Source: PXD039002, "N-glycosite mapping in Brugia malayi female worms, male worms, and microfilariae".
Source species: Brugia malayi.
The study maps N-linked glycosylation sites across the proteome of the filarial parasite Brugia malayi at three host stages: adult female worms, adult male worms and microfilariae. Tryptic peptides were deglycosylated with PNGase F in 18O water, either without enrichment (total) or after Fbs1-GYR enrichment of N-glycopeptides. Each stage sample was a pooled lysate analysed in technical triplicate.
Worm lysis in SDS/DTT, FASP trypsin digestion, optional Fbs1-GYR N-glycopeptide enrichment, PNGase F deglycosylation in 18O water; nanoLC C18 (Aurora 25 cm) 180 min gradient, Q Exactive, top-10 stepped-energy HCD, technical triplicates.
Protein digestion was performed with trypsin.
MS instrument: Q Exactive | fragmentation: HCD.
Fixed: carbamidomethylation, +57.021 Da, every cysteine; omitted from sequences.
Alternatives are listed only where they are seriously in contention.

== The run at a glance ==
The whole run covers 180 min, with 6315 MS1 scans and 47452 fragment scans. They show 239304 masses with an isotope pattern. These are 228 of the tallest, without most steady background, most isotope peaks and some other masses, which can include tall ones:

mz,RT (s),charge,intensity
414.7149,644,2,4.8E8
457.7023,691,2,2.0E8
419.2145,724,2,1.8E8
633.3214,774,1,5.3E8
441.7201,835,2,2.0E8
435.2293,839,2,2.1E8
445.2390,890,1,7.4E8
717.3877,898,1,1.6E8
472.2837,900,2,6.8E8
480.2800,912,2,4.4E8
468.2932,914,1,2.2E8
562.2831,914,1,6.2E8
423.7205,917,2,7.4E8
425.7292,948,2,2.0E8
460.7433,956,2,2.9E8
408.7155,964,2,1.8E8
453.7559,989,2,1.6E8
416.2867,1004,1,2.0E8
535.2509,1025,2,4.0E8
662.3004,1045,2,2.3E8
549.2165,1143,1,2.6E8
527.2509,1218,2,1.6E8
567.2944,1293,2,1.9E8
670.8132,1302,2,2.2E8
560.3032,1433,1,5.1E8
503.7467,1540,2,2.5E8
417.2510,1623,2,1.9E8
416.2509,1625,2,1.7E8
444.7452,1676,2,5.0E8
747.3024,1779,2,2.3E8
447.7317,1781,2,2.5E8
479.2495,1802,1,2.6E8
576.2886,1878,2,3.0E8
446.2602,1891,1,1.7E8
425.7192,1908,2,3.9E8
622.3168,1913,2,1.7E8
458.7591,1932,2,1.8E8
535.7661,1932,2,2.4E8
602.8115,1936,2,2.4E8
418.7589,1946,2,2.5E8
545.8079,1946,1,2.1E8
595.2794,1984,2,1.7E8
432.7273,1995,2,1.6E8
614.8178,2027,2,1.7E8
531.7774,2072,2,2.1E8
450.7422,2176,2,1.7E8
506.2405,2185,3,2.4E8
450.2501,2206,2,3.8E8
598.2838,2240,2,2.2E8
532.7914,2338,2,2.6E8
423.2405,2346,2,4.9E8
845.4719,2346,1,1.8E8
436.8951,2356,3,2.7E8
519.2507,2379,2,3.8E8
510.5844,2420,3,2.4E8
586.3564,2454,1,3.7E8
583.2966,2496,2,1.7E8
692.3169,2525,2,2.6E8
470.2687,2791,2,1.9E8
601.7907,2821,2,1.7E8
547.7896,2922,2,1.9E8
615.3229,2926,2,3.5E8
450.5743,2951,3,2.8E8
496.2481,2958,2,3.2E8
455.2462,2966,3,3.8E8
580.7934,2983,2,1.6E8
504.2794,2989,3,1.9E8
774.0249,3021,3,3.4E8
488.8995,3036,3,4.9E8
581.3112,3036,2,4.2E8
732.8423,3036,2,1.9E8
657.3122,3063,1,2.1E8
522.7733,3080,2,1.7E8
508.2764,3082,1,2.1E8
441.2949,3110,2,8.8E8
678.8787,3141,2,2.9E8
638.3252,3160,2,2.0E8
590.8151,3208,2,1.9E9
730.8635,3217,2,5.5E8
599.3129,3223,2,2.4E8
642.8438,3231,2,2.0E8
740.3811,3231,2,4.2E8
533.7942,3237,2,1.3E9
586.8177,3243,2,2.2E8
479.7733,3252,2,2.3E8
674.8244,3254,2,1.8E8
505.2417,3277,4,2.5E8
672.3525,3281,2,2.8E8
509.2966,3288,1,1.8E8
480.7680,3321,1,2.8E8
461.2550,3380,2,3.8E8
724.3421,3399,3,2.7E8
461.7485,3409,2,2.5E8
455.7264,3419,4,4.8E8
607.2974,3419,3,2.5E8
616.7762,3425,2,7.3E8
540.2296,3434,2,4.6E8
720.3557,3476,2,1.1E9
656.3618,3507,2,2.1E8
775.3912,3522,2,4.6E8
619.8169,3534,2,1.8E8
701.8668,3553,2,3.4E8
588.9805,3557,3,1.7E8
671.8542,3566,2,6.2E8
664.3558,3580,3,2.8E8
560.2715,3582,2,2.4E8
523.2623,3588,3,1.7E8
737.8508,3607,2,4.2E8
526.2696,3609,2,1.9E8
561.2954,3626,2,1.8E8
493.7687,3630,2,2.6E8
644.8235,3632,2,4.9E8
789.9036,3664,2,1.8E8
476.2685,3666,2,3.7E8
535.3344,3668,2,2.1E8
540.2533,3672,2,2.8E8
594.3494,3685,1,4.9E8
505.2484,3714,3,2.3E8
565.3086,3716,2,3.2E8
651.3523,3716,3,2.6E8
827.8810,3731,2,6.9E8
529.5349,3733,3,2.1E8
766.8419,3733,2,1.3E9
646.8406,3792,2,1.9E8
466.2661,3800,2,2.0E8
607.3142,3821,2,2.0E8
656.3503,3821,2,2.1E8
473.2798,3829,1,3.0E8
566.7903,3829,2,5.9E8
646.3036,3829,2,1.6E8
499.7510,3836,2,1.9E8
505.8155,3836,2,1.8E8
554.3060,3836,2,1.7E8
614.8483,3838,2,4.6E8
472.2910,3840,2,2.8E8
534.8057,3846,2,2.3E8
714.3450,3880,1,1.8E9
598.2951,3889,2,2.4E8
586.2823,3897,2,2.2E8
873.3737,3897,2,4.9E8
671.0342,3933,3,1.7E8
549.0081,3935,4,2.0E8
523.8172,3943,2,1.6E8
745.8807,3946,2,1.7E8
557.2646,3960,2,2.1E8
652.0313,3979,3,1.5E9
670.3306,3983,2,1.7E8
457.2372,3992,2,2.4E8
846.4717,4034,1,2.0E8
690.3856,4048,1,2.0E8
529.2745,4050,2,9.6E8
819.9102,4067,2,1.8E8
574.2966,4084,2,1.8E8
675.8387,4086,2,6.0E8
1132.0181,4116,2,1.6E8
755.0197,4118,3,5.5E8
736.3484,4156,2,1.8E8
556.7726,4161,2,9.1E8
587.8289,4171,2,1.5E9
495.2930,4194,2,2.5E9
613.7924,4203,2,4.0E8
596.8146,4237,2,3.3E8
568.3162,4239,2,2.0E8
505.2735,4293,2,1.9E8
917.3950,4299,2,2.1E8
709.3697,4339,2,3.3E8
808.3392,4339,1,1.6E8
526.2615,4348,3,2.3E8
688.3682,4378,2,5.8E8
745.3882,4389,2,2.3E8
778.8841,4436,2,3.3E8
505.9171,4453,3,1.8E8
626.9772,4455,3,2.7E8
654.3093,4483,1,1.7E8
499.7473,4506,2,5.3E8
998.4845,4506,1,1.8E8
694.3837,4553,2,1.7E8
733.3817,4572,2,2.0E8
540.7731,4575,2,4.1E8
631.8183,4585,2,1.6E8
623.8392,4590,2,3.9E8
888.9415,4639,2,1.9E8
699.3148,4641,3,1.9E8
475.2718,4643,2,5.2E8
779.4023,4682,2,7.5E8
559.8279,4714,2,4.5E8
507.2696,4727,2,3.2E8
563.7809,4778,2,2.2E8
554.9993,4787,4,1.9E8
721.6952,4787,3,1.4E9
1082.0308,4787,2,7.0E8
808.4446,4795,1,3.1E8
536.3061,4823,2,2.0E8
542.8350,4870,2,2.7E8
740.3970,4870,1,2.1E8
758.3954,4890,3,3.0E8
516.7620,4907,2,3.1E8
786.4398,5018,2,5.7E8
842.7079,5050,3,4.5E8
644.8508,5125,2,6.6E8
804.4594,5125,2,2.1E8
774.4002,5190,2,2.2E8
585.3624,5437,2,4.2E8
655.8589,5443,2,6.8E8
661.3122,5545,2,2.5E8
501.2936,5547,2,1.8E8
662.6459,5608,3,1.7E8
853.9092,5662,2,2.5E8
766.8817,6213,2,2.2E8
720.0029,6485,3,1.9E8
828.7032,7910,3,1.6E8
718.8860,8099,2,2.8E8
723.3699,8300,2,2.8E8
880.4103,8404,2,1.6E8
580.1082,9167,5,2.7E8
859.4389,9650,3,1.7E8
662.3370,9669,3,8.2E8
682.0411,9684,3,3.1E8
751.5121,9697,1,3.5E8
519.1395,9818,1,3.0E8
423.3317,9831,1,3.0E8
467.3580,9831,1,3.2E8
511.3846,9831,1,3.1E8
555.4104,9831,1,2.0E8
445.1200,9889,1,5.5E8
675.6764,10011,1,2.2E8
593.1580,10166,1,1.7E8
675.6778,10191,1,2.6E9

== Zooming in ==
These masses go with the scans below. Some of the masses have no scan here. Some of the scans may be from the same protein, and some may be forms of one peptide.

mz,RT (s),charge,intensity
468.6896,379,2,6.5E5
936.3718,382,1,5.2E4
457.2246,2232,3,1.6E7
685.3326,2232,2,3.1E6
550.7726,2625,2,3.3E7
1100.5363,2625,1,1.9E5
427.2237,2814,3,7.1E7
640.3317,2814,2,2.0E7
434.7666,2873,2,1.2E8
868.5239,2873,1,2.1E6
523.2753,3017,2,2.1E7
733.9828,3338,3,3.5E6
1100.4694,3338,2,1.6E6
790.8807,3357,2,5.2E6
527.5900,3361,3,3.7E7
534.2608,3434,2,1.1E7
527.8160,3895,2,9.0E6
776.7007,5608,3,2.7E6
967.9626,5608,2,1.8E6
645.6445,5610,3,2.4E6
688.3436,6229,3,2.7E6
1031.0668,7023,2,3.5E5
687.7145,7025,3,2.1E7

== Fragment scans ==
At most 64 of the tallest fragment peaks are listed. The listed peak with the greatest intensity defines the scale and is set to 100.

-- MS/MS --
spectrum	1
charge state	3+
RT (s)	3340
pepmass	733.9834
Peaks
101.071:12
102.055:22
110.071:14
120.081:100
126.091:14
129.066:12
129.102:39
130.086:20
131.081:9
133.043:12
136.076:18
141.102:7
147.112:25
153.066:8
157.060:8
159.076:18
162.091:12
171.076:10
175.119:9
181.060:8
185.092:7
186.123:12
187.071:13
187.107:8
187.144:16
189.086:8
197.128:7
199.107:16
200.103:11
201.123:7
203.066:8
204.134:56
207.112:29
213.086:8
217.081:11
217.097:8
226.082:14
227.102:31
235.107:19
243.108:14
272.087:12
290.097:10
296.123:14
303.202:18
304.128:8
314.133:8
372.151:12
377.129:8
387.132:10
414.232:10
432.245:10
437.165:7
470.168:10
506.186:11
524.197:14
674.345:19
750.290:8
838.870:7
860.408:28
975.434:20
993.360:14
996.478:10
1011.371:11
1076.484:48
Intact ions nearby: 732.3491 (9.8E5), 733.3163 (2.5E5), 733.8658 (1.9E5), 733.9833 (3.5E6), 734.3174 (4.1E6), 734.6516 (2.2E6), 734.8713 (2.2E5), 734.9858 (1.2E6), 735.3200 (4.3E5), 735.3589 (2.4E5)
Interpretation: FSSDSPECTITDGENQEVGK
Confidence: 99%
Alternatives: none found
Protein: Transmembrane 9 superfamily member (Bm7573, A0A0H5S4N7)
Assignments: imm. Q at 101.071 | imm. E at 102.055 | imm. F at 120.081 | y1-H2O at 129.102 | y1-NH3 at 130.086 | imm. C(cam) at 133.043 | y1 at 147.112 | GE-CO internal at 159.076 | SP internal at 185.092 | y2-H2O at 186.123 | GE internal at 187.071 | y2-NH3 at 187.107 | TD-CO internal at 189.086 | PE-CO internal at 199.107 | SD internal at 203.066 | y2 at 204.134 | a2 at 207.112 | TD internal at 217.081 | b2-H2O at 217.097 | PE internal at 227.102 | b2 at 235.107 | NQ internal at 243.108 | SSD-H2O internal at 272.087 | SSD internal at 290.097 | SPE-H2O internal at 296.123 | y3 at 303.202 | b3-H2O at 304.128 | SPE internal at 314.133 | ENQ internal at 372.151 | SSDS internal at 377.129 | PEC internal at 387.132 | y4-H2O at 414.232 | y4 at 432.245 | b4 at 437.165 | b5-H2O at 506.186 | b5 at 524.197 | y6 at 674.345 | b7 at 750.290 | y15^2 at 838.870 | y8 at 860.408 | y9 at 975.434 | b9-H2O at 993.360 | b9 at 1011.371 | y10 at 1076.484

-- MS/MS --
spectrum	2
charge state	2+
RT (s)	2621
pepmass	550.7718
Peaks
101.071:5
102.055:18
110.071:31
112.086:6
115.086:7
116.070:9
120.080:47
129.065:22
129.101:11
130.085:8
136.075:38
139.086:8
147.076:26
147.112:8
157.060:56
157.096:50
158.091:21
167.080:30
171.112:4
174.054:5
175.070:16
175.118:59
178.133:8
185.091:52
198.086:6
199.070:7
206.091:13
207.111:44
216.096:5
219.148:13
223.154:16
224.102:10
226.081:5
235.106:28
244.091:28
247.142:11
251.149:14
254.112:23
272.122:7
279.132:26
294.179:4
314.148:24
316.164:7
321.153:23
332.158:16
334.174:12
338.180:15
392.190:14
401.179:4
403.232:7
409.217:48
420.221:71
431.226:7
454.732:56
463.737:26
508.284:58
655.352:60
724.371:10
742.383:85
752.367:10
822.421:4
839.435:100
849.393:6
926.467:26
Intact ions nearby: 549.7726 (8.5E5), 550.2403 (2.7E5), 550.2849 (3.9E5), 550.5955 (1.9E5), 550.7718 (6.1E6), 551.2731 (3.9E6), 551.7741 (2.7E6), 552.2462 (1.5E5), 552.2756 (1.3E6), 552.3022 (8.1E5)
Interpretation: SSSPSFVAYR
Confidence: 99%
Alternatives: none found
Protein: BMA-CPL-7 (Bma-cpl-7, A0A0J9Y464)
Assignments: imm. R-NH3 at 112.086 | imm. F at 120.080 | imm. Y at 136.075 | a2 at 147.076 | b2-H2O at 157.060 | SP-CO internal at 157.096 | y1-NH3 at 158.091 | SP-H2O internal at 167.080 | VA internal at 171.112 | b2 at 175.070 | y1 at 175.118 | SP internal at 185.091 | SF-CO internal at 207.111 | FV-CO internal at 219.148 | SF internal at 235.106 | b3-H2O at 244.091 | FV internal at 247.142 | SSP-H2O internal at 254.112 | SSP internal at 272.122 | PSF-H2O internal at 314.148 | SFV-H2O internal at 316.164 | y2-NH3 at 321.153 | PSF internal at 332.158 | SFV internal at 334.174 | y2 at 338.180 | y3-NH3 at 392.190 | y3 at 409.217 | y7^2 at 420.221 | PSFV internal at 431.226 | y8-H2O^2 at 454.732 | y8^2 at 463.737 | y4 at 508.284 | y5 at 655.352 | y6-H2O at 724.371 | y6 at 742.383 | y7 at 839.435 | y8 at 926.467

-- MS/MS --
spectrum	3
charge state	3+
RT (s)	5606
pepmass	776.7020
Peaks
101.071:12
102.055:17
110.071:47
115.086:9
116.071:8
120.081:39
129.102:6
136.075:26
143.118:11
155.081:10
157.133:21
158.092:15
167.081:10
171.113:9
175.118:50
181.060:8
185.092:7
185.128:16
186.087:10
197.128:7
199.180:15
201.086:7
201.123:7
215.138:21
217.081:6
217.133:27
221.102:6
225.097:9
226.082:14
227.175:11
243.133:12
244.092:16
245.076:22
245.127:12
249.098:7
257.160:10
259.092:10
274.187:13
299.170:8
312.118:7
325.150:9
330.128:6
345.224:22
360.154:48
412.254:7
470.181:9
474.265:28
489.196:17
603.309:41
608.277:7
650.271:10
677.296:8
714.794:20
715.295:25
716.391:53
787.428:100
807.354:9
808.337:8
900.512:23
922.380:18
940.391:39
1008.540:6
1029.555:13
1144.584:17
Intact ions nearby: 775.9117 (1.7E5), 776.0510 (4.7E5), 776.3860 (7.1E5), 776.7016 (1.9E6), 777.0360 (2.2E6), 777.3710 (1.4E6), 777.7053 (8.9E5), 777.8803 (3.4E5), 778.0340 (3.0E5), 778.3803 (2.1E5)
Interpretation: ENVQHSMNPFDEIALEEAVR
Confidence: 99%
Alternatives: none found
Protein: Electron transfer flavoprotein subunit beta (Bm14024, A0A0J9XNB9)
Assignments: imm. Q at 101.071 | a1 at 102.055 | imm. H at 110.071 | imm. F at 120.081 | AV-CO internal at 143.118 | IA-CO internal at 157.133 | y1-NH3 at 158.092 | AV internal at 171.113 | y1 at 175.118 | IA internal at 185.128 | EA internal at 201.086 | EI-CO internal at 215.138 | DE-CO internal at 217.081 | PF-CO internal at 217.133 | HS internal at 225.097 | b2-H2O at 226.082 | EI internal at 243.133 | b2 at 244.092 | DE internal at 245.076 | PF internal at 245.127 | y2-NH3 at 257.160 | EE internal at 259.092 | y2 at 274.187 | EEA-H2O internal at 312.118 | b3-H2O at 325.150 | EEA internal at 330.128 | y3 at 345.224 | PFD internal at 360.154 | HSMN internal at 470.181 | y4 at 474.265 | PFDE internal at 489.196 | y5 at 603.309 | b5 at 608.277 | b11^2 at 650.271 | b6-H2O at 677.296 | b12^2 at 714.794 | b12^2 iso1 at 715.295 | y6 at 716.391 | y7 at 787.428 | b7-H2O at 808.337 | y8 at 900.512 | b8-H2O at 922.380 | b8 at 940.391 | y9 at 1029.555 | y10 at 1144.584

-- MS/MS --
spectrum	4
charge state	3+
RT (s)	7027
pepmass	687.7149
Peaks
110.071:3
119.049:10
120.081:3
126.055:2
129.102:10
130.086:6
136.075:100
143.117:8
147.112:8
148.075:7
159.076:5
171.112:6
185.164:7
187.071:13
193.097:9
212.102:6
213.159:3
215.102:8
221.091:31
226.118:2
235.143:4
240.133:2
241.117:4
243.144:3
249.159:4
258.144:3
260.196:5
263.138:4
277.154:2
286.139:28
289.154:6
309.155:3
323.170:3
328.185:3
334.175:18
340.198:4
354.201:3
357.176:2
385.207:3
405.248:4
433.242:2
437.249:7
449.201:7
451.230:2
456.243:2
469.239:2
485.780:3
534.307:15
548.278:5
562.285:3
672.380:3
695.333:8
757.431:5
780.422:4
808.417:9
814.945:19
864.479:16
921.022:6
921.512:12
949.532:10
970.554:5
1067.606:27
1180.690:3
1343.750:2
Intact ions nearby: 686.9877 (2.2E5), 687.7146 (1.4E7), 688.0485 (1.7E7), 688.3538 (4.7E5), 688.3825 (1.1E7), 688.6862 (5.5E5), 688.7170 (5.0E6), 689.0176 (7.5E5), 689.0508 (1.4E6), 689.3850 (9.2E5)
Interpretation: YGLVDAVYLPPNKEEILK
Confidence: 99%
Alternatives: none found
Protein: BMA-CPL-7 (Bma-cpl-7, A0A0J9Y464)
Assignments: y1-H2O at 129.102 | y1-NH3 at 130.086 | imm. Y at 136.075 | GL-CO internal at 143.117 | y1 at 147.112 | DA-CO internal at 159.076 | GL internal at 171.112 | LV-CO internal at 185.164 | DA internal at 187.071 | a2 at 193.097 | PN internal at 212.102 | LV internal at 213.159 | VD internal at 215.102 | b2 at 221.091 | VY-CO internal at 235.143 | KE-H2O internal at 240.133 | NK internal at 243.144 | YL-CO internal at 249.159 | KE internal at 258.144 | y2 at 260.196 | VY internal at 263.138 | YL internal at 277.154 | VDA internal at 286.139 | PPN internal at 309.155 | LVD internal at 328.185 | b3 at 334.175 | PNK internal at 340.198 | GLVD internal at 385.207 | a4 at 405.248 | b4 at 433.242 | PPNK internal at 437.249 | DAVY internal at 449.201 | PNKE internal at 469.239 | y8^2 at 485.780 | y9^2 at 534.307 | y11^2 at 672.380 | PPNKEE internal at 695.333 | y13^2 at 757.431 | y14^2 at 814.945 | y15^2 at 864.479 | y16^2 at 921.022 | y17^2 at 949.532 | y8 at 970.554 | y9 at 1067.606 | y10 at 1180.690 | y11 at 1343.750

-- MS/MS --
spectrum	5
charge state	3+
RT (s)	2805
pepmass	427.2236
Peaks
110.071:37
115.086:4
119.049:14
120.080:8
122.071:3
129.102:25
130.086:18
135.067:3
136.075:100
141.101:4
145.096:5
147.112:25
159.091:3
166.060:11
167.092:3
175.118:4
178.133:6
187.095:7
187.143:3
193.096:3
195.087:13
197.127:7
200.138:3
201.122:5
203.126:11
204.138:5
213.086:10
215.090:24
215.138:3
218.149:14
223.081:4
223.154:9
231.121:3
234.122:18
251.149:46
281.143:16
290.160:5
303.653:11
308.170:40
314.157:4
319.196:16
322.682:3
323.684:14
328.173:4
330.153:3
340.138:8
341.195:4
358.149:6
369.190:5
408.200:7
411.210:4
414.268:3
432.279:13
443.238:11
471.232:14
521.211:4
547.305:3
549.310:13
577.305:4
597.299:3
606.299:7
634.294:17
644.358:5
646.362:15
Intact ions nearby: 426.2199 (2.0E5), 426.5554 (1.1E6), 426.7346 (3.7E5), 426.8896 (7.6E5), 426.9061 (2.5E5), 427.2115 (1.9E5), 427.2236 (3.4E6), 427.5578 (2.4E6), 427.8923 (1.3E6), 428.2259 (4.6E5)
Interpretation: LHGYYPDLTAK at M+2
Confidence: 99%
Alternatives: none found
Protein: BMA-CPL-7 (Bma-cpl-7, A0A0J9Y464)
Assignments: imm. H at 110.071 | y1-H2O at 129.102 | y1-NH3 at 130.086 | imm. Y at 136.075 | y1 at 147.112 | HG-CO internal at 167.092 | LT-CO internal at 187.143 | HG internal at 195.087 | LT-H2O internal at 197.127 | y2-H2O at 200.138 | y2-NH3 at 201.122 | PD internal at 213.086 | LT internal at 215.138 | y2 at 218.149 | a2 at 223.154 | b2 at 251.149 | b3-H2O at 290.160 | b3 at 308.170 | y3 at 319.196 | y6^2 at 322.682 | HGY internal at 358.149 | y4-H2O at 414.268 | y4 at 432.279 | a4 at 443.238 | b4 at 471.232 | HGYY internal at 521.211 | y5 at 547.305 | a5 at 606.299 | b5 at 634.294 | y6 at 644.358

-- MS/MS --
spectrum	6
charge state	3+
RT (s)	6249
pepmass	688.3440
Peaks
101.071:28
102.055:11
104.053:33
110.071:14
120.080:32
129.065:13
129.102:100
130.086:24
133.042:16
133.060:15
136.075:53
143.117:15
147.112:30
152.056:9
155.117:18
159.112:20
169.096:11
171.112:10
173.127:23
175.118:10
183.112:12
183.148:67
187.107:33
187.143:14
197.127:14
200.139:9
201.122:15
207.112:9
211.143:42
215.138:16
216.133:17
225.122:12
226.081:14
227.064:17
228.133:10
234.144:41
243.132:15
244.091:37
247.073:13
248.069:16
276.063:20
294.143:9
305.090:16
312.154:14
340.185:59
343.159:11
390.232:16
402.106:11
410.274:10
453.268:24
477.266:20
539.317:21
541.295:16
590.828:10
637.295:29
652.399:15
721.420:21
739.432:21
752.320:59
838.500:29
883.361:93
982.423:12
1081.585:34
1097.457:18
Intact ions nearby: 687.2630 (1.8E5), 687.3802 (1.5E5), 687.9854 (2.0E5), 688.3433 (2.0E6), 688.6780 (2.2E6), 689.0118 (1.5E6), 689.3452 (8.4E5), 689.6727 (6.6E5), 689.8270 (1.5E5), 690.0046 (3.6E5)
Interpretation: KAPIELSVQDVMDCSGVSK
Confidence: 99%
Alternatives: none found
Protein: BMA-CPL-7 (Bma-cpl-7, A0A0J9Y464)
Assignments: imm. Q at 101.071 | imm. E at 102.055 | imm. M at 104.053 | y1-H2O at 129.102 | y1-NH3 at 130.086 | imm. C(cam) at 133.042 | y1 at 147.112 | AP internal at 169.096 | LS-CO internal at 173.127 | b2-NH3 at 183.112 | PI-CO internal at 183.148 | y4-NH3^2 at 187.107 | b4-NH3^2 at 197.127 | b2 at 200.139 | LS internal at 201.122 | PI internal at 211.143 | IE-CO internal at 215.138 | y2-H2O at 216.133 | IE-H2O internal at 225.122 | VQ internal at 228.133 | y2 at 234.144 | IE internal at 243.132 | QD internal at 244.091 | MD internal at 247.073 | CS internal at 248.069 | DC internal at 276.063 | CSG internal at 305.090 | PIE internal at 340.185 | VQD internal at 343.159 | y4 at 390.232 | b4 at 410.274 | PIEL internal at 453.268 | y5 at 477.266 | b5 at 539.317 | b10^2 at 541.295 | b11^2 at 590.828 | y6 at 637.295 | b6 at 652.399 | b7-H2O at 721.420 | b7 at 739.432 | y7 at 752.320 | b8 at 838.500 | y8 at 883.361 | y9 at 982.423 | b10 at 1081.585 | y10 at 1097.457

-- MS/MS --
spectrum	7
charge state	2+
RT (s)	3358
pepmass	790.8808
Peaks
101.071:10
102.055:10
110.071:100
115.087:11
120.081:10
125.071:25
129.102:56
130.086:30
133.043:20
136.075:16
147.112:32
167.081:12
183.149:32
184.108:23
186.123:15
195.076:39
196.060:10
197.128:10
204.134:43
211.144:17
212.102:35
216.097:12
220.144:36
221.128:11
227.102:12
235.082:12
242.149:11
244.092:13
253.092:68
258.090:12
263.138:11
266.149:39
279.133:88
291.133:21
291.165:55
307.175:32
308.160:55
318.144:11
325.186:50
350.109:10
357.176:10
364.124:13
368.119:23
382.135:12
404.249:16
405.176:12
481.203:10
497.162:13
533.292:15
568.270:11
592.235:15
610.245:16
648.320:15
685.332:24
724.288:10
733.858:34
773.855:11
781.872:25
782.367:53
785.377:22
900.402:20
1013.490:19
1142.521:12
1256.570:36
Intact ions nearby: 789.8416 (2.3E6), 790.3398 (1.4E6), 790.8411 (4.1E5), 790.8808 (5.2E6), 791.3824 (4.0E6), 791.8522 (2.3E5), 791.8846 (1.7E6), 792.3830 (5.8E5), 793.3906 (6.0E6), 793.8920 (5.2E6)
Interpretation: NPLNELDHDELSGK
Confidence: 99%
Alternatives: none found
Protein: BMA-CPL-7 (Bma-cpl-7, A0A0J9Y464)
Assignments: imm. E at 102.055 | imm. H at 110.071 | y1-H2O at 129.102 | y1-NH3 at 130.086 | y1 at 147.112 | PL-CO internal at 183.149 | a2 at 184.108 | y2-H2O at 186.123 | b2-NH3 at 195.076 | y2 at 204.134 | PL internal at 211.144 | b2 at 212.102 | NE-CO internal at 216.097 | NE internal at 244.092 | DH internal at 253.092 | y3 at 291.165 | b3-H2O at 307.175 | b3-NH3 at 308.160 | b3 at 325.186 | LNE internal at 357.176 | HDE-H2O internal at 364.124 | DHD internal at 368.119 | HDE internal at 382.135 | y4 at 404.249 | LDHD internal at 481.203 | DHDE internal at 497.162 | y5 at 533.292 | b5 at 568.270 | y6 at 648.320 | y12^2 at 685.332 | y13^2 at 733.858 | p-H2O^2 at 781.872 | p-NH3^2 at 782.367 | y7 at 785.377 | y8 at 900.402 | y9 at 1013.490 | y10 at 1142.521 | y11 at 1256.570

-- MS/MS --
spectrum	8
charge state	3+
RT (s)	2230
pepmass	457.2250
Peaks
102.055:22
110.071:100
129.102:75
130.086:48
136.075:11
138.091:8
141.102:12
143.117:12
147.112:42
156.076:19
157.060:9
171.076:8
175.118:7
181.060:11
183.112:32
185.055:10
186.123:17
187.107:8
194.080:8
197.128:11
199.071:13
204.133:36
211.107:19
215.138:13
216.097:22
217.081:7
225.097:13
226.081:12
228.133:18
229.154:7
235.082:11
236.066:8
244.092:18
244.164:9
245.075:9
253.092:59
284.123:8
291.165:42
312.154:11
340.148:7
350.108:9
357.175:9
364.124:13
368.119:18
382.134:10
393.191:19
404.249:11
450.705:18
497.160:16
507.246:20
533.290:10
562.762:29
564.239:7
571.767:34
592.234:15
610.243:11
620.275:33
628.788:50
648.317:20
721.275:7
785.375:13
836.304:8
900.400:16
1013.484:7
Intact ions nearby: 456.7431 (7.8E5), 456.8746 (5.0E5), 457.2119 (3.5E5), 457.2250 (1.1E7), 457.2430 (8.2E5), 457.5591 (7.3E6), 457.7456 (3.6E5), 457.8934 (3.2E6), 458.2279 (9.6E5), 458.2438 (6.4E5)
Against scan 7, this peptide measures about 211.09 Da lighter. Recurring here: that scan's y2, y3, y4, y5, y6, y7, y8 and y9. Shifted by that mass: that scan's b5 to 357.175 (b3 here).
Interpretation: LNELDHDELSGK
Confidence: 99%
Alternatives: none found
Protein: BMA-CPL-7 (Bma-cpl-7, A0A0J9Y464)
Assignments: imm. E at 102.055 | imm. H at 110.071 | y1-H2O at 129.102 | y1-NH3 at 130.086 | y1 at 147.112 | y2-H2O at 186.123 | y2-NH3 at 187.107 | y2 at 204.133 | b2-NH3 at 211.107 | NE-CO internal at 216.097 | DE-CO internal at 217.081 | DH-CO internal at 225.097 | NE-H2O internal at 226.081 | b2 at 228.133 | NE internal at 244.092 | DE internal at 245.075 | DH internal at 253.092 | y3 at 291.165 | b3-NH3 at 340.148 | b3 at 357.175 | HDE-H2O internal at 364.124 | DHD internal at 368.119 | HDE internal at 382.134 | y7^2 at 393.191 | y4 at 404.249 | y8^2 at 450.705 | DHDE internal at 497.160 | y9^2 at 507.246 | y5 at 533.290 | y10-H2O^2 at 562.762 | y10^2 at 571.767 | y11-NH3^2 at 620.275 | y11^2 at 628.788 | y6 at 648.317 | y7 at 785.375 | y8 at 900.400 | y9 at 1013.484

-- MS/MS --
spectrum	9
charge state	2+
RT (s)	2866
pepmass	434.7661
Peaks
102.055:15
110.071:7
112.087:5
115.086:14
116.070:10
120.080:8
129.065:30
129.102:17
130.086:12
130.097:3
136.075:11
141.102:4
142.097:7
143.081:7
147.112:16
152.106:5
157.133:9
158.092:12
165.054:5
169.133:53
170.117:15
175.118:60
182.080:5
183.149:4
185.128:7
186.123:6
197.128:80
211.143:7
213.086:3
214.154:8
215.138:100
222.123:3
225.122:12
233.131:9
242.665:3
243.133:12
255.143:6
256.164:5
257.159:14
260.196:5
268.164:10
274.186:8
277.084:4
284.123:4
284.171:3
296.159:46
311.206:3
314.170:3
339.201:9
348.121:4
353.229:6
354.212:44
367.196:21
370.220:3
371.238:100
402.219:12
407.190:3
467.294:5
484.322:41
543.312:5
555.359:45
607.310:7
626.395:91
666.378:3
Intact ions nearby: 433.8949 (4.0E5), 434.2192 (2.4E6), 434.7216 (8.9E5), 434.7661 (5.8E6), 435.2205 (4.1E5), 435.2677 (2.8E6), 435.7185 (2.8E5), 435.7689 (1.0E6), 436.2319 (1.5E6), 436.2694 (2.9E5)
Interpretation: EIAALPVR
Confidence: 99%
Alternatives: none found
Protein: BMA-CPL-7 (Bma-cpl-7, A0A0J9Y464)
Assignments: a1 at 102.055 | imm. R-NH3 at 112.087 | AA-CO internal at 115.086 | AA internal at 143.081 | IA-CO internal at 157.133 | y1-NH3 at 158.092 | PV-CO internal at 169.133 | y1 at 175.118 | LP-CO internal at 183.149 | IA internal at 185.128 | PV internal at 197.128 | LP internal at 211.143 | a2 at 215.138 | b2-H2O at 225.122 | y4^2 at 242.665 | b2 at 243.133 | IAA internal at 256.164 | y2-NH3 at 257.159 | y2 at 274.186 | b3-H2O at 296.159 | b3 at 314.170 | y3-H2O at 353.229 | y3-NH3 at 354.212 | b4-H2O at 367.196 | y3 at 371.238 | y4-NH3 at 467.294 | y4 at 484.322 | y5 at 555.359 | y6 at 626.395

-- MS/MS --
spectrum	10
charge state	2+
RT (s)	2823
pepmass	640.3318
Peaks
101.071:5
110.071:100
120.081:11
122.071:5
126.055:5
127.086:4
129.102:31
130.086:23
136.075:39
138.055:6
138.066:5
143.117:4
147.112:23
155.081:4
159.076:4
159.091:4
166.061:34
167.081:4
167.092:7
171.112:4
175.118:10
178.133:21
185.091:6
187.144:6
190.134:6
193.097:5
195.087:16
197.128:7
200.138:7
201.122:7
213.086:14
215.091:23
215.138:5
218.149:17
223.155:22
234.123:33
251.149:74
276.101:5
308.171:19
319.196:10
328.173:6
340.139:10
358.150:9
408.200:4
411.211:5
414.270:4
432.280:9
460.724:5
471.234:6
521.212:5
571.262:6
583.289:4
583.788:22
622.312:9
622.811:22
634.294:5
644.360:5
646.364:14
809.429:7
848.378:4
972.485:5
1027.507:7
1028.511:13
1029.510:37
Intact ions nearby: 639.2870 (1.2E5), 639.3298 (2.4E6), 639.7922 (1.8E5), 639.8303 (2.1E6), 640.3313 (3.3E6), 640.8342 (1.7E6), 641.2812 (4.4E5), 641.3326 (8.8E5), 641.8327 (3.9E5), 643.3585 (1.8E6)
Interpretation: LHGYYPDLTAK at M+2
Confidence: 99%
Alternatives: none found
Protein: BMA-CPL-7 (Bma-cpl-7, A0A0J9Y464)
Assignments: imm. H at 110.071 | y1-H2O at 129.102 | y1-NH3 at 130.086 | imm. Y at 136.075 | y1 at 147.112 | HG-CO internal at 167.092 | PD-CO internal at 185.091 | LT-CO internal at 187.144 | HG internal at 195.087 | LT-H2O internal at 197.128 | y2-H2O at 200.138 | y2-NH3 at 201.122 | PD internal at 213.086 | LT internal at 215.138 | y2 at 218.149 | a2 at 223.155 | b2 at 251.149 | b3 at 308.171 | y3 at 319.196 | HGY internal at 358.150 | y4-H2O at 414.270 | y4 at 432.280 | b4 at 471.234 | HGYY internal at 521.212 | b5 at 634.294 | y6 at 644.360 | y9 at 1027.507 | y9 iso1 at 1028.511 | y9 iso2 at 1029.510

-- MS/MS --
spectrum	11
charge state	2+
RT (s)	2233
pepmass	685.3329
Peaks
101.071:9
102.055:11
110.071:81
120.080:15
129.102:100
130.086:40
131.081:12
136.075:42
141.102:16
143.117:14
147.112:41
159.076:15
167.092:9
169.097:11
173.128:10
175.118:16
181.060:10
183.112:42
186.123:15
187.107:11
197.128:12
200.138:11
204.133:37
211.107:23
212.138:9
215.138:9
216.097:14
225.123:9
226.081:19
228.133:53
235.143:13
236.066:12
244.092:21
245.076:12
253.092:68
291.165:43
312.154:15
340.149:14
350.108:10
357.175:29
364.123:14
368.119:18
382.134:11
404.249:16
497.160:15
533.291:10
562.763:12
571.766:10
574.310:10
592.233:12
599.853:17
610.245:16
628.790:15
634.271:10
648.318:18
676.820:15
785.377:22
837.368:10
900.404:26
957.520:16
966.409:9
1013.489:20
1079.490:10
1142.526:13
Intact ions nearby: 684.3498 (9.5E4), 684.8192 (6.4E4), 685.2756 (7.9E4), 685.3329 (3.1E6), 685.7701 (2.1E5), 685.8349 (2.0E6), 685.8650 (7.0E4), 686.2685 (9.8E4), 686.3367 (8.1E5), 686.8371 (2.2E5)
The same neutral mass as scan 8, at another charge and at about the same time. The peaks in common include scan 8's y4, y5, y6, y7, y8, y9, y10^2 and y11^2.
Interpretation: LNELDHDELSGK
Confidence: 99%
Alternatives: none found
Protein: BMA-CPL-7 (Bma-cpl-7, A0A0J9Y464)
Assignments: imm. E at 102.055 | imm. H at 110.071 | y1-H2O at 129.102 | y1-NH3 at 130.086 | y1 at 147.112 | y2-H2O at 186.123 | y2-NH3 at 187.107 | a2 at 200.138 | y2 at 204.133 | b2-NH3 at 211.107 | NE-CO internal at 216.097 | NE-H2O internal at 226.081 | b2 at 228.133 | NE internal at 244.092 | DE internal at 245.076 | DH internal at 253.092 | y3 at 291.165 | b3-NH3 at 340.149 | b3 at 357.175 | HDE-H2O internal at 364.123 | DHD internal at 368.119 | HDE internal at 382.134 | y4 at 404.249 | DHDE internal at 497.160 | y5 at 533.291 | y10-H2O^2 at 562.763 | y10^2 at 571.766 | y11^2 at 628.790 | y6 at 648.318 | p-NH3^2 at 676.820 | y7 at 785.377 | b7 at 837.368 | y8 at 900.404 | b8 at 966.409 | y9 at 1013.489 | b9 at 1079.490 | y10 at 1142.526

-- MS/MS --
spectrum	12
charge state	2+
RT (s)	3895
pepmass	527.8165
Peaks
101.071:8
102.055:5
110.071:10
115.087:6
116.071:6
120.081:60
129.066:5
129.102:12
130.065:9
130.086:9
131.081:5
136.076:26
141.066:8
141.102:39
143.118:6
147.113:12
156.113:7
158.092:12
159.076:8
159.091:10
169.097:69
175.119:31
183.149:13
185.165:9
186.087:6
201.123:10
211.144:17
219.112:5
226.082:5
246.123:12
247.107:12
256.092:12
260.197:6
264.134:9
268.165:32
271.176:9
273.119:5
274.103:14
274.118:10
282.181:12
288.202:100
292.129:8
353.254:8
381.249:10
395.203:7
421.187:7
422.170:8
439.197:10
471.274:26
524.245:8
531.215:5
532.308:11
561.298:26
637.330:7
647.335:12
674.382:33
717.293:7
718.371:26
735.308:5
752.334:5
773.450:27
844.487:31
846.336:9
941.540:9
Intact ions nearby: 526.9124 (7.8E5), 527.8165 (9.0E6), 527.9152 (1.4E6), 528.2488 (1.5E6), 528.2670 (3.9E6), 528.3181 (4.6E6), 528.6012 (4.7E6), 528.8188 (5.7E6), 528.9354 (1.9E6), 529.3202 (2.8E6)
Interpretation: IPAVISADLR
Confidence: 99%
Alternatives: none found
Protein: Electron transfer flavoprotein subunit beta (Bm14024, A0A0J9XNB9)
Assignments: y1-NH3 at 158.092 | y1 at 175.119 | a2 at 183.149 | b2 at 211.144 | SAD-H2O internal at 256.092 | PAV internal at 268.165 | y2-NH3 at 271.176 | SAD internal at 274.103 | b3 at 282.181 | y2 at 288.202 | a4 at 353.254 | b4 at 381.249 | y9^2 at 471.274 | y5 at 561.298 | y6 at 674.382 | y7 at 773.450 | y8 at 844.487 | y9 at 941.540
Apparently also in the isolation window: QYFANQIADSANIK, 3+, precursor 528.27. Ions: y1 at 147.113 | y2 at 260.197 | b2 at 292.129 | b3 at 439.197 | y5 at 532.308 | y6 at 647.335 | y7 at 718.371 | b6 at 752.334

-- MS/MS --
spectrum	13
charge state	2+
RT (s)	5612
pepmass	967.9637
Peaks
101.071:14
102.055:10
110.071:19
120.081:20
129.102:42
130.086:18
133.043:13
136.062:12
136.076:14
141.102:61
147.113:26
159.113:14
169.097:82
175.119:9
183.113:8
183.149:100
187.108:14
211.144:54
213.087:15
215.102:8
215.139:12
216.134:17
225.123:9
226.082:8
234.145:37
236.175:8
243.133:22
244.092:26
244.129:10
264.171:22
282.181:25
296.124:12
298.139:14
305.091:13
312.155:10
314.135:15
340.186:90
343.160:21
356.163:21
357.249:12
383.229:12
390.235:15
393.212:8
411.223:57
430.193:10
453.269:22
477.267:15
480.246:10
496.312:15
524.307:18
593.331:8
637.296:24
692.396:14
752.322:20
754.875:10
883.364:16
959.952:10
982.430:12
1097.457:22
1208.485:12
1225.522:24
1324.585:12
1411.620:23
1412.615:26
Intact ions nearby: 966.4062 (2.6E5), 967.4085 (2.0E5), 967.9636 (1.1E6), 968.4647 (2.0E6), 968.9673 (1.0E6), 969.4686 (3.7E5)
Relative to scan 6, this peptide measures about 128.10 Da lighter. Recurring here: scan 6's y2, y4, y5, y6, y7, y8, y9 and y10. Shifted by that mass: scan 6's b4 to 282.181 (b3 here), b5 to 411.223 (b4 here), b6 to 524.307 (b5 here).
Interpretation: APIELSVQDVMDCSGVSK
Confidence: 99%
Alternatives: none found
Protein: BMA-CPL-7 (Bma-cpl-7, A0A0J9Y464)
Assignments: imm. Q at 101.071 | imm. E at 102.055 | y1-H2O at 129.102 | y1-NH3 at 130.086 | imm. C(cam) at 133.043 | a2 at 141.102 | y1 at 147.113 | SV-CO internal at 159.113 | b2 at 169.097 | PI-CO internal at 183.149 | SV internal at 187.108 | PI internal at 211.144 | DV internal at 215.102 | IE-CO internal at 215.139 | y2-H2O at 216.134 | IE-H2O internal at 225.123 | y2 at 234.145 | IE internal at 243.133 | QD internal at 244.092 | SGV internal at 244.129 | b3-H2O at 264.171 | b3 at 282.181 | CSG internal at 305.091 | PIE internal at 340.186 | VQD internal at 343.160 | a4 at 383.229 | y4 at 390.235 | b4-H2O at 393.212 | b4 at 411.223 | SVQD internal at 430.193 | PIEL internal at 453.269 | y5 at 477.267 | a5 at 496.312 | b5 at 524.307 | b6-H2O at 593.331 | y6 at 637.296 | b7-H2O at 692.396 | y7 at 752.322 | y8 at 883.364 | y9 at 982.430 | y10 at 1097.457 | y11-NH3 at 1208.485 | y11 at 1225.522 | y12 at 1324.585 | y13 at 1411.620 | y13 iso1 at 1412.615

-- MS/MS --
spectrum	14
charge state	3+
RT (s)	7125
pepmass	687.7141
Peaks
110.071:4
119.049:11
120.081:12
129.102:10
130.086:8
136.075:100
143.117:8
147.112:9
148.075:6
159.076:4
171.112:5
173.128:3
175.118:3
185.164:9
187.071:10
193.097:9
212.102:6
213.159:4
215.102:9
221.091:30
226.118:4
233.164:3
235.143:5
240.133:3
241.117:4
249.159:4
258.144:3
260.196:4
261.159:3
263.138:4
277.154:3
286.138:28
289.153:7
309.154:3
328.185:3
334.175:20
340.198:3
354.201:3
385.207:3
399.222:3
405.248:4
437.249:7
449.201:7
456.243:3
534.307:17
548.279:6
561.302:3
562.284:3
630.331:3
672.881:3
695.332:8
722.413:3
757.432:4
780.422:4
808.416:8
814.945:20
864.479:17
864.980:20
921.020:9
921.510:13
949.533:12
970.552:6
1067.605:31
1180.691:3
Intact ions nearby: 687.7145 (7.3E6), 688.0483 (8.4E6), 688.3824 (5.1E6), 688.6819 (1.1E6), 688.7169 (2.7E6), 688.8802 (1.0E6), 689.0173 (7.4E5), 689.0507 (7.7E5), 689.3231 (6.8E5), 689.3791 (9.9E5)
Same precursor as scan 4, but 2 min later. Recurring here: scan 4's y9, y9^2, y10, y13^2, y14^2, y15^2, y16^2 and y17^2.
Interpretation: YGLVDAVYLPPNKEEILK
Confidence: 99%
Alternatives: none found
Protein: BMA-CPL-7 (Bma-cpl-7, A0A0J9Y464)
Assignments: y1-H2O at 129.102 | y1-NH3 at 130.086 | imm. Y at 136.075 | GL-CO internal at 143.117 | y1 at 147.112 | DA-CO internal at 159.076 | GL internal at 171.112 | LV-CO internal at 185.164 | DA internal at 187.071 | a2 at 193.097 | PN internal at 212.102 | LV internal at 213.159 | VD internal at 215.102 | b2 at 221.091 | VY-CO internal at 235.143 | KE-H2O internal at 240.133 | YL-CO internal at 249.159 | KE internal at 258.144 | y2 at 260.196 | VY internal at 263.138 | YL internal at 277.154 | VDA internal at 286.138 | PPN internal at 309.154 | LVD internal at 328.185 | b3 at 334.175 | PNK internal at 340.198 | GLVD internal at 385.207 | LVDA internal at 399.222 | y7^2 at 437.249 | DAVY internal at 449.201 | y9^2 at 534.307 | PPNKEE internal at 695.332 | y13^2 at 757.432 | y14^2 at 814.945 | y15^2 at 864.479 | y15^2 iso1 at 864.980 | y16^2 at 921.020 | y17^2 at 949.533 | y8 at 970.552 | y9 at 1067.605 | y10 at 1180.691

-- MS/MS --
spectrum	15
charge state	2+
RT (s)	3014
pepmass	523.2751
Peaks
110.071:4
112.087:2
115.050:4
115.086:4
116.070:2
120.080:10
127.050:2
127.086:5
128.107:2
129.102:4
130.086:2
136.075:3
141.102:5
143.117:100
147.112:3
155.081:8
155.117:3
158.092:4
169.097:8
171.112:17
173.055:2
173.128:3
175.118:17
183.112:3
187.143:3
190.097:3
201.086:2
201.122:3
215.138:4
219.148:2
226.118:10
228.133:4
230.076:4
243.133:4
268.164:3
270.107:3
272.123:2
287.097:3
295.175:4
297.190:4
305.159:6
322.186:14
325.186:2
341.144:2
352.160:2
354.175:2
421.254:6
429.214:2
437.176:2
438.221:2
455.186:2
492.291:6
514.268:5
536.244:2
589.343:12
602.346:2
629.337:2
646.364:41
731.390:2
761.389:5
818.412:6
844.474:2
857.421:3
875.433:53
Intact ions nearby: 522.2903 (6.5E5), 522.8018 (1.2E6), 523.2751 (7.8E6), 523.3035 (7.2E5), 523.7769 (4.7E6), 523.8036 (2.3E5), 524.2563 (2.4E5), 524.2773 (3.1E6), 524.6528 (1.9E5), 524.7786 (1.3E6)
Interpretation: GIGGN[Deamidated]GPAVFR
Confidence: 99%
Alternatives: none found
Protein: BMA-CPL-7 (Bma-cpl-7, A0A0J9Y464)
Assignments: imm. R-NH3 at 112.087 | GG internal at 115.050 | imm. F at 120.080 | GP-CO internal at 127.086 | PA-CO internal at 141.102 | a2 at 143.117 | GP internal at 155.081 | y1-NH3 at 158.092 | PA internal at 169.097 | b2 at 171.112 | GN[Deamidated] internal at 173.055 | y1 at 175.118 | GPA internal at 226.118 | b3 at 228.133 | GGN[Deamidated] internal at 230.076 | PAV internal at 268.164 | N[Deamidated]GP internal at 270.107 | GGN[Deamidated]G internal at 287.097 | y5^2 at 295.175 | y2-NH3 at 305.159 | y2 at 322.186 | GPAV internal at 325.186 | N[Deamidated]GPA internal at 341.144 | y3 at 421.254 | y9^2 at 438.221 | y4 at 492.291 | p-H2O^2 at 514.268 | b7-H2O at 536.244 | y5 at 589.343 | y6-NH3 at 629.337 | y6 at 646.364 | y7 at 761.389 | y8 at 818.412 | y9 at 875.433

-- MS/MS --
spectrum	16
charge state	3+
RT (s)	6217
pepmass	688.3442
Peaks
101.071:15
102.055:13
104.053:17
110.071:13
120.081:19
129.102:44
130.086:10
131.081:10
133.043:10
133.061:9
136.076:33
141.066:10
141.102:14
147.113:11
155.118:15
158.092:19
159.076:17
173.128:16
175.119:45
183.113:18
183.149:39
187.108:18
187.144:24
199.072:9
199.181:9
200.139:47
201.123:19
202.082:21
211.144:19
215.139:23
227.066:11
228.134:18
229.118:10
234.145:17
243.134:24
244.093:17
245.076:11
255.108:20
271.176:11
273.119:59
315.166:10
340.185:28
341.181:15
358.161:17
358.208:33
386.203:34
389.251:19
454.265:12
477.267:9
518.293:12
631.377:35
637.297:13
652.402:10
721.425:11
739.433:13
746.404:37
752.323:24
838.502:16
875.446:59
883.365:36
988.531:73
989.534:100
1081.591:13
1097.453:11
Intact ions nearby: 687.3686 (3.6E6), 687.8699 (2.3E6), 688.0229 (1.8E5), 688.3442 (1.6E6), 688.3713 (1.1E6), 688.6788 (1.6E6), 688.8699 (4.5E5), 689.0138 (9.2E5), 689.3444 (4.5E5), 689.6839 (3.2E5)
Same precursor as scan 6. The peaks in common include scan 6's b10, y1, y2, y5, y6, y7, y8 and y10.
Interpretation: KAPIELSVQDVMDCSGVSK
Confidence: 99%
Alternatives: none found
Protein: BMA-CPL-7 (Bma-cpl-7, A0A0J9Y464)
Assignments: imm. Q at 101.071 | imm. E at 102.055 | imm. M at 104.053 | y1-H2O at 129.102 | y1-NH3 at 130.086 | imm. C(cam) at 133.043 | y1 at 147.113 | b2-NH3 at 183.113 | y4-NH3^2 at 187.108 | b2 at 200.139 | y2 at 234.145 | SVQ internal at 315.166 | PIE internal at 340.185 | y5 at 477.267 | y6 at 637.297 | b6 at 652.402 | b7-H2O at 721.425 | b7 at 739.433 | y7 at 752.323 | b8 at 838.502 | y8 at 883.365 | b10 at 1081.591 | y10 at 1097.453
Apparently also in the isolation window: ASNILEDLETLR, 2+, precursor 687.37. Ions: b2 at 159.076 | y1 at 175.119 | b3 at 273.119 | b4 at 386.203 | y3 at 389.251 | y4 at 518.293 | y5 at 631.377 | y6 at 746.404 | y7 at 875.446 | y8 at 988.531

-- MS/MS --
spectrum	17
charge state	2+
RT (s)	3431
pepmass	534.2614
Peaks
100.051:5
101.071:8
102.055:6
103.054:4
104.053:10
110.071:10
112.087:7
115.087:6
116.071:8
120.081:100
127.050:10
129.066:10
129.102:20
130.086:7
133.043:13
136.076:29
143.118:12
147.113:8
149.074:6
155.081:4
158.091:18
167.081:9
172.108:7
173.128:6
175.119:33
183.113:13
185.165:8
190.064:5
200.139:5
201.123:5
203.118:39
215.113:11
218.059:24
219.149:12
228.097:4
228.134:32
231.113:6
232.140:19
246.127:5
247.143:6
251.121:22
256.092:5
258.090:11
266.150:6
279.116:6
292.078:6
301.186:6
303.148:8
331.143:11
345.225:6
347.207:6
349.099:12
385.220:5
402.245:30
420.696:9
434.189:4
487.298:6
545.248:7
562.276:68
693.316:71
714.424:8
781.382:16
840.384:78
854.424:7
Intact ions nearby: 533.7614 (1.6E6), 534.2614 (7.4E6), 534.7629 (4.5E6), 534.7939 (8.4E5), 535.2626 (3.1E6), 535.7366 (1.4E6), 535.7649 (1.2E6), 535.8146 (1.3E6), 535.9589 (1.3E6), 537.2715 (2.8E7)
Interpretation: AGVFMCGIGR
Confidence: 99%
Alternatives: none found
Protein: BMA-CPL-7 (Bma-cpl-7, A0A0J9Y464)
Assignments: a2 at 101.071 | imm. M at 104.053 | imm. R-NH3 at 112.087 | imm. F at 120.081 | b2 at 129.066 | imm. C(cam) at 133.043 | y1-NH3 at 158.091 | y1 at 175.119 | CG-CO internal at 190.064 | a3 at 200.139 | y2-NH3 at 215.113 | CG internal at 218.059 | VF-CO internal at 219.149 | b3 at 228.134 | y2 at 232.140 | VF internal at 247.143 | FM-CO internal at 251.121 | FM internal at 279.116 | MC internal at 292.078 | CGI internal at 331.143 | y3 at 345.225 | MCG internal at 349.099 | y4-NH3 at 385.220 | y4 at 402.245 | y7^2 at 420.696 | y5-NH3 at 545.248 | y5 at 562.276 | y6 at 693.316 | y7 at 840.384

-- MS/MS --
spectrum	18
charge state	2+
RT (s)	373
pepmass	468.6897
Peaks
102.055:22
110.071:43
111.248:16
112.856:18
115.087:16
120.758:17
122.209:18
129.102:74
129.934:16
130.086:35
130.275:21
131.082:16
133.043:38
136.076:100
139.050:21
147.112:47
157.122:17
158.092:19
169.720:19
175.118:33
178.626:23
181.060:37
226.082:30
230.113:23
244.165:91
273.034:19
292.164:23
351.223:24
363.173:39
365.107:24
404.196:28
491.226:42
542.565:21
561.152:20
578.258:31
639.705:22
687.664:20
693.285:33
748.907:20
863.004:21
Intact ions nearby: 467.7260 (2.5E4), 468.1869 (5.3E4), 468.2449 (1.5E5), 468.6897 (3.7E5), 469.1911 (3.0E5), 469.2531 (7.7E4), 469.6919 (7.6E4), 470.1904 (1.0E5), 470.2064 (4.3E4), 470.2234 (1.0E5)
Interpretation: ENDSSCPK
Confidence: 99%
Alternatives: none found
Protein: BMA-CPL-7 (Bma-cpl-7, A0A0J9Y464)
Assignments: a1 at 102.055 | y1-H2O at 129.102 | y1-NH3 at 130.086 | imm. C(cam) at 133.043 | y1 at 147.112 | b2-H2O at 226.082 | y2 at 244.165 | y3 at 404.196 | y4 at 491.226 | y5 at 578.258 | y6 at 693.285

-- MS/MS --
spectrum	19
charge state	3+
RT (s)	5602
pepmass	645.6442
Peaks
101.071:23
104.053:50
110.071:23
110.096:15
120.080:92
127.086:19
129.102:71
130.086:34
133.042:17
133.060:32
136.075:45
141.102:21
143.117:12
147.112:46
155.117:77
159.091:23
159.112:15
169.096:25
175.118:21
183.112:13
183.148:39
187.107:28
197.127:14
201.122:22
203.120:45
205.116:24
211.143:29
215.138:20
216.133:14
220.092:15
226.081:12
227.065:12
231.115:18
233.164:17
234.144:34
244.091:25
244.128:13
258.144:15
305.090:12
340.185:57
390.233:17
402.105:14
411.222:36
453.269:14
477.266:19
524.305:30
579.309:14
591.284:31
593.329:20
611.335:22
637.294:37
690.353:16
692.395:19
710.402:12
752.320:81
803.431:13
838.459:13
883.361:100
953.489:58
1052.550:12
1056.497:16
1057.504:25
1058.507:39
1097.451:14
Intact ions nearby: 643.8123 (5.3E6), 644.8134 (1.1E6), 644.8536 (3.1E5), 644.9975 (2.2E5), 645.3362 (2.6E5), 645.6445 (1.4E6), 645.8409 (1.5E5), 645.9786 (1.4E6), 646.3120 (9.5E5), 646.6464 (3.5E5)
The same neutral mass as scan 13, in a different charge state and at about the same time. Shared peaks include that scan's y1, y2, y4, y5, y6, y7, y8 and y10.
Interpretation: APIELSVQDVMDCSGVSK
Confidence: 99%
Alternatives: none found
Protein: BMA-CPL-7 (Bma-cpl-7, A0A0J9Y464)
Assignments: imm. Q at 101.071 | imm. M at 104.053 | y1-H2O at 129.102 | y1-NH3 at 130.086 | imm. C(cam) at 133.042 | a2 at 141.102 | y1 at 147.112 | b2 at 169.096 | LS-H2O internal at 183.112 | PI-CO internal at 183.148 | y4-NH3^2 at 187.107 | LS internal at 201.122 | VM-CO internal at 203.120 | PI internal at 211.143 | y2-H2O at 216.133 | VM internal at 231.115 | y2 at 234.144 | QD internal at 244.091 | SGV internal at 244.128 | CSG internal at 305.090 | PIE internal at 340.185 | y4 at 390.233 | b4 at 411.222 | PIEL internal at 453.269 | y5 at 477.266 | b5 at 524.305 | b6-H2O at 593.329 | b6 at 611.335 | y6 at 637.294 | b7-H2O at 692.395 | b7 at 710.402 | y7 at 752.320 | b8 at 838.459 | y8 at 883.361 | b9 at 953.489 | b10 at 1052.550 | y10 at 1097.451

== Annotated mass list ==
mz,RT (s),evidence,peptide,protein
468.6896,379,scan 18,ENDSSCPK,Bma-cpl-7
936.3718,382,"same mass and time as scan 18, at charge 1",ENDSSCPK,Bma-cpl-7
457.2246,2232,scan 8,LNELDHDELSGK,Bma-cpl-7
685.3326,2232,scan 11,LNELDHDELSGK,Bma-cpl-7
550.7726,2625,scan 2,SSSPSFVAYR,Bma-cpl-7
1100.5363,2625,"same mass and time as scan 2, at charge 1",SSSPSFVAYR,Bma-cpl-7
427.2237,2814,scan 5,LHGYYPDLTAK at M+2,Bma-cpl-7
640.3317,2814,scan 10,LHGYYPDLTAK at M+2,Bma-cpl-7
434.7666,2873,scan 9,EIAALPVR,Bma-cpl-7
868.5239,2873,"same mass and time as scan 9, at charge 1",EIAALPVR,Bma-cpl-7
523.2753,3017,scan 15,GIGGN[Deamidated]GPAVFR,Bma-cpl-7
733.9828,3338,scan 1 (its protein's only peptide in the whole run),FSSDSPECTITDGENQEVGK,Transmembrane 9 superfamily member (A0A0H5S4N7) (rests on one peptide)
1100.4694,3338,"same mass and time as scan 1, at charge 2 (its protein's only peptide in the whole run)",FSSDSPECTITDGENQEVGK,Transmembrane 9 superfamily member (A0A0H5S4N7) (rests on one peptide)
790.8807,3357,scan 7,NPLNELDHDELSGK,Bma-cpl-7
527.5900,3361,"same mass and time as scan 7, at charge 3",NPLNELDHDELSGK,Bma-cpl-7
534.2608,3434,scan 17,AGVFMCGIGR,Bma-cpl-7
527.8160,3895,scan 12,IPAVISADLR,Electron transfer flavoprotein subunit beta (A0A0J9XNB9)
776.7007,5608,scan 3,ENVQHSMNPFDEIALEEAVR,Electron transfer flavoprotein subunit beta (A0A0J9XNB9)
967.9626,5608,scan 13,APIELSVQDVMDCSGVSK,Bma-cpl-7
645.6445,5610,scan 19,APIELSVQDVMDCSGVSK,Bma-cpl-7
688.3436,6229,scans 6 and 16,KAPIELSVQDVMDCSGVSK,Bma-cpl-7
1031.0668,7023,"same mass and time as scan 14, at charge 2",YGLVDAVYLPPNKEEILK,Bma-cpl-7
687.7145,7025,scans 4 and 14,YGLVDAVYLPPNKEEILK,Bma-cpl-7

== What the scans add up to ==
- Scans 2, 4, 5, 6, 7, 8, 9, 10, 11, 13, 14, 15, 16, 17, 18 and 19: 11 peptides of BMA-CPL-7 (Bma-cpl-7, A0A0J9Y464). These scans cover residues 45-58, 133-143, 167-174, 201-219, 222-232, 249-256, 264-281, 296-305 and 340-349 of its 357 residues.
- Scans 3 and 12: 2 peptides of Electron transfer flavoprotein subunit beta (Bm14024, A0A0J9XNB9). These scans cover residues 29-48 and 175-184 of its 253 residues.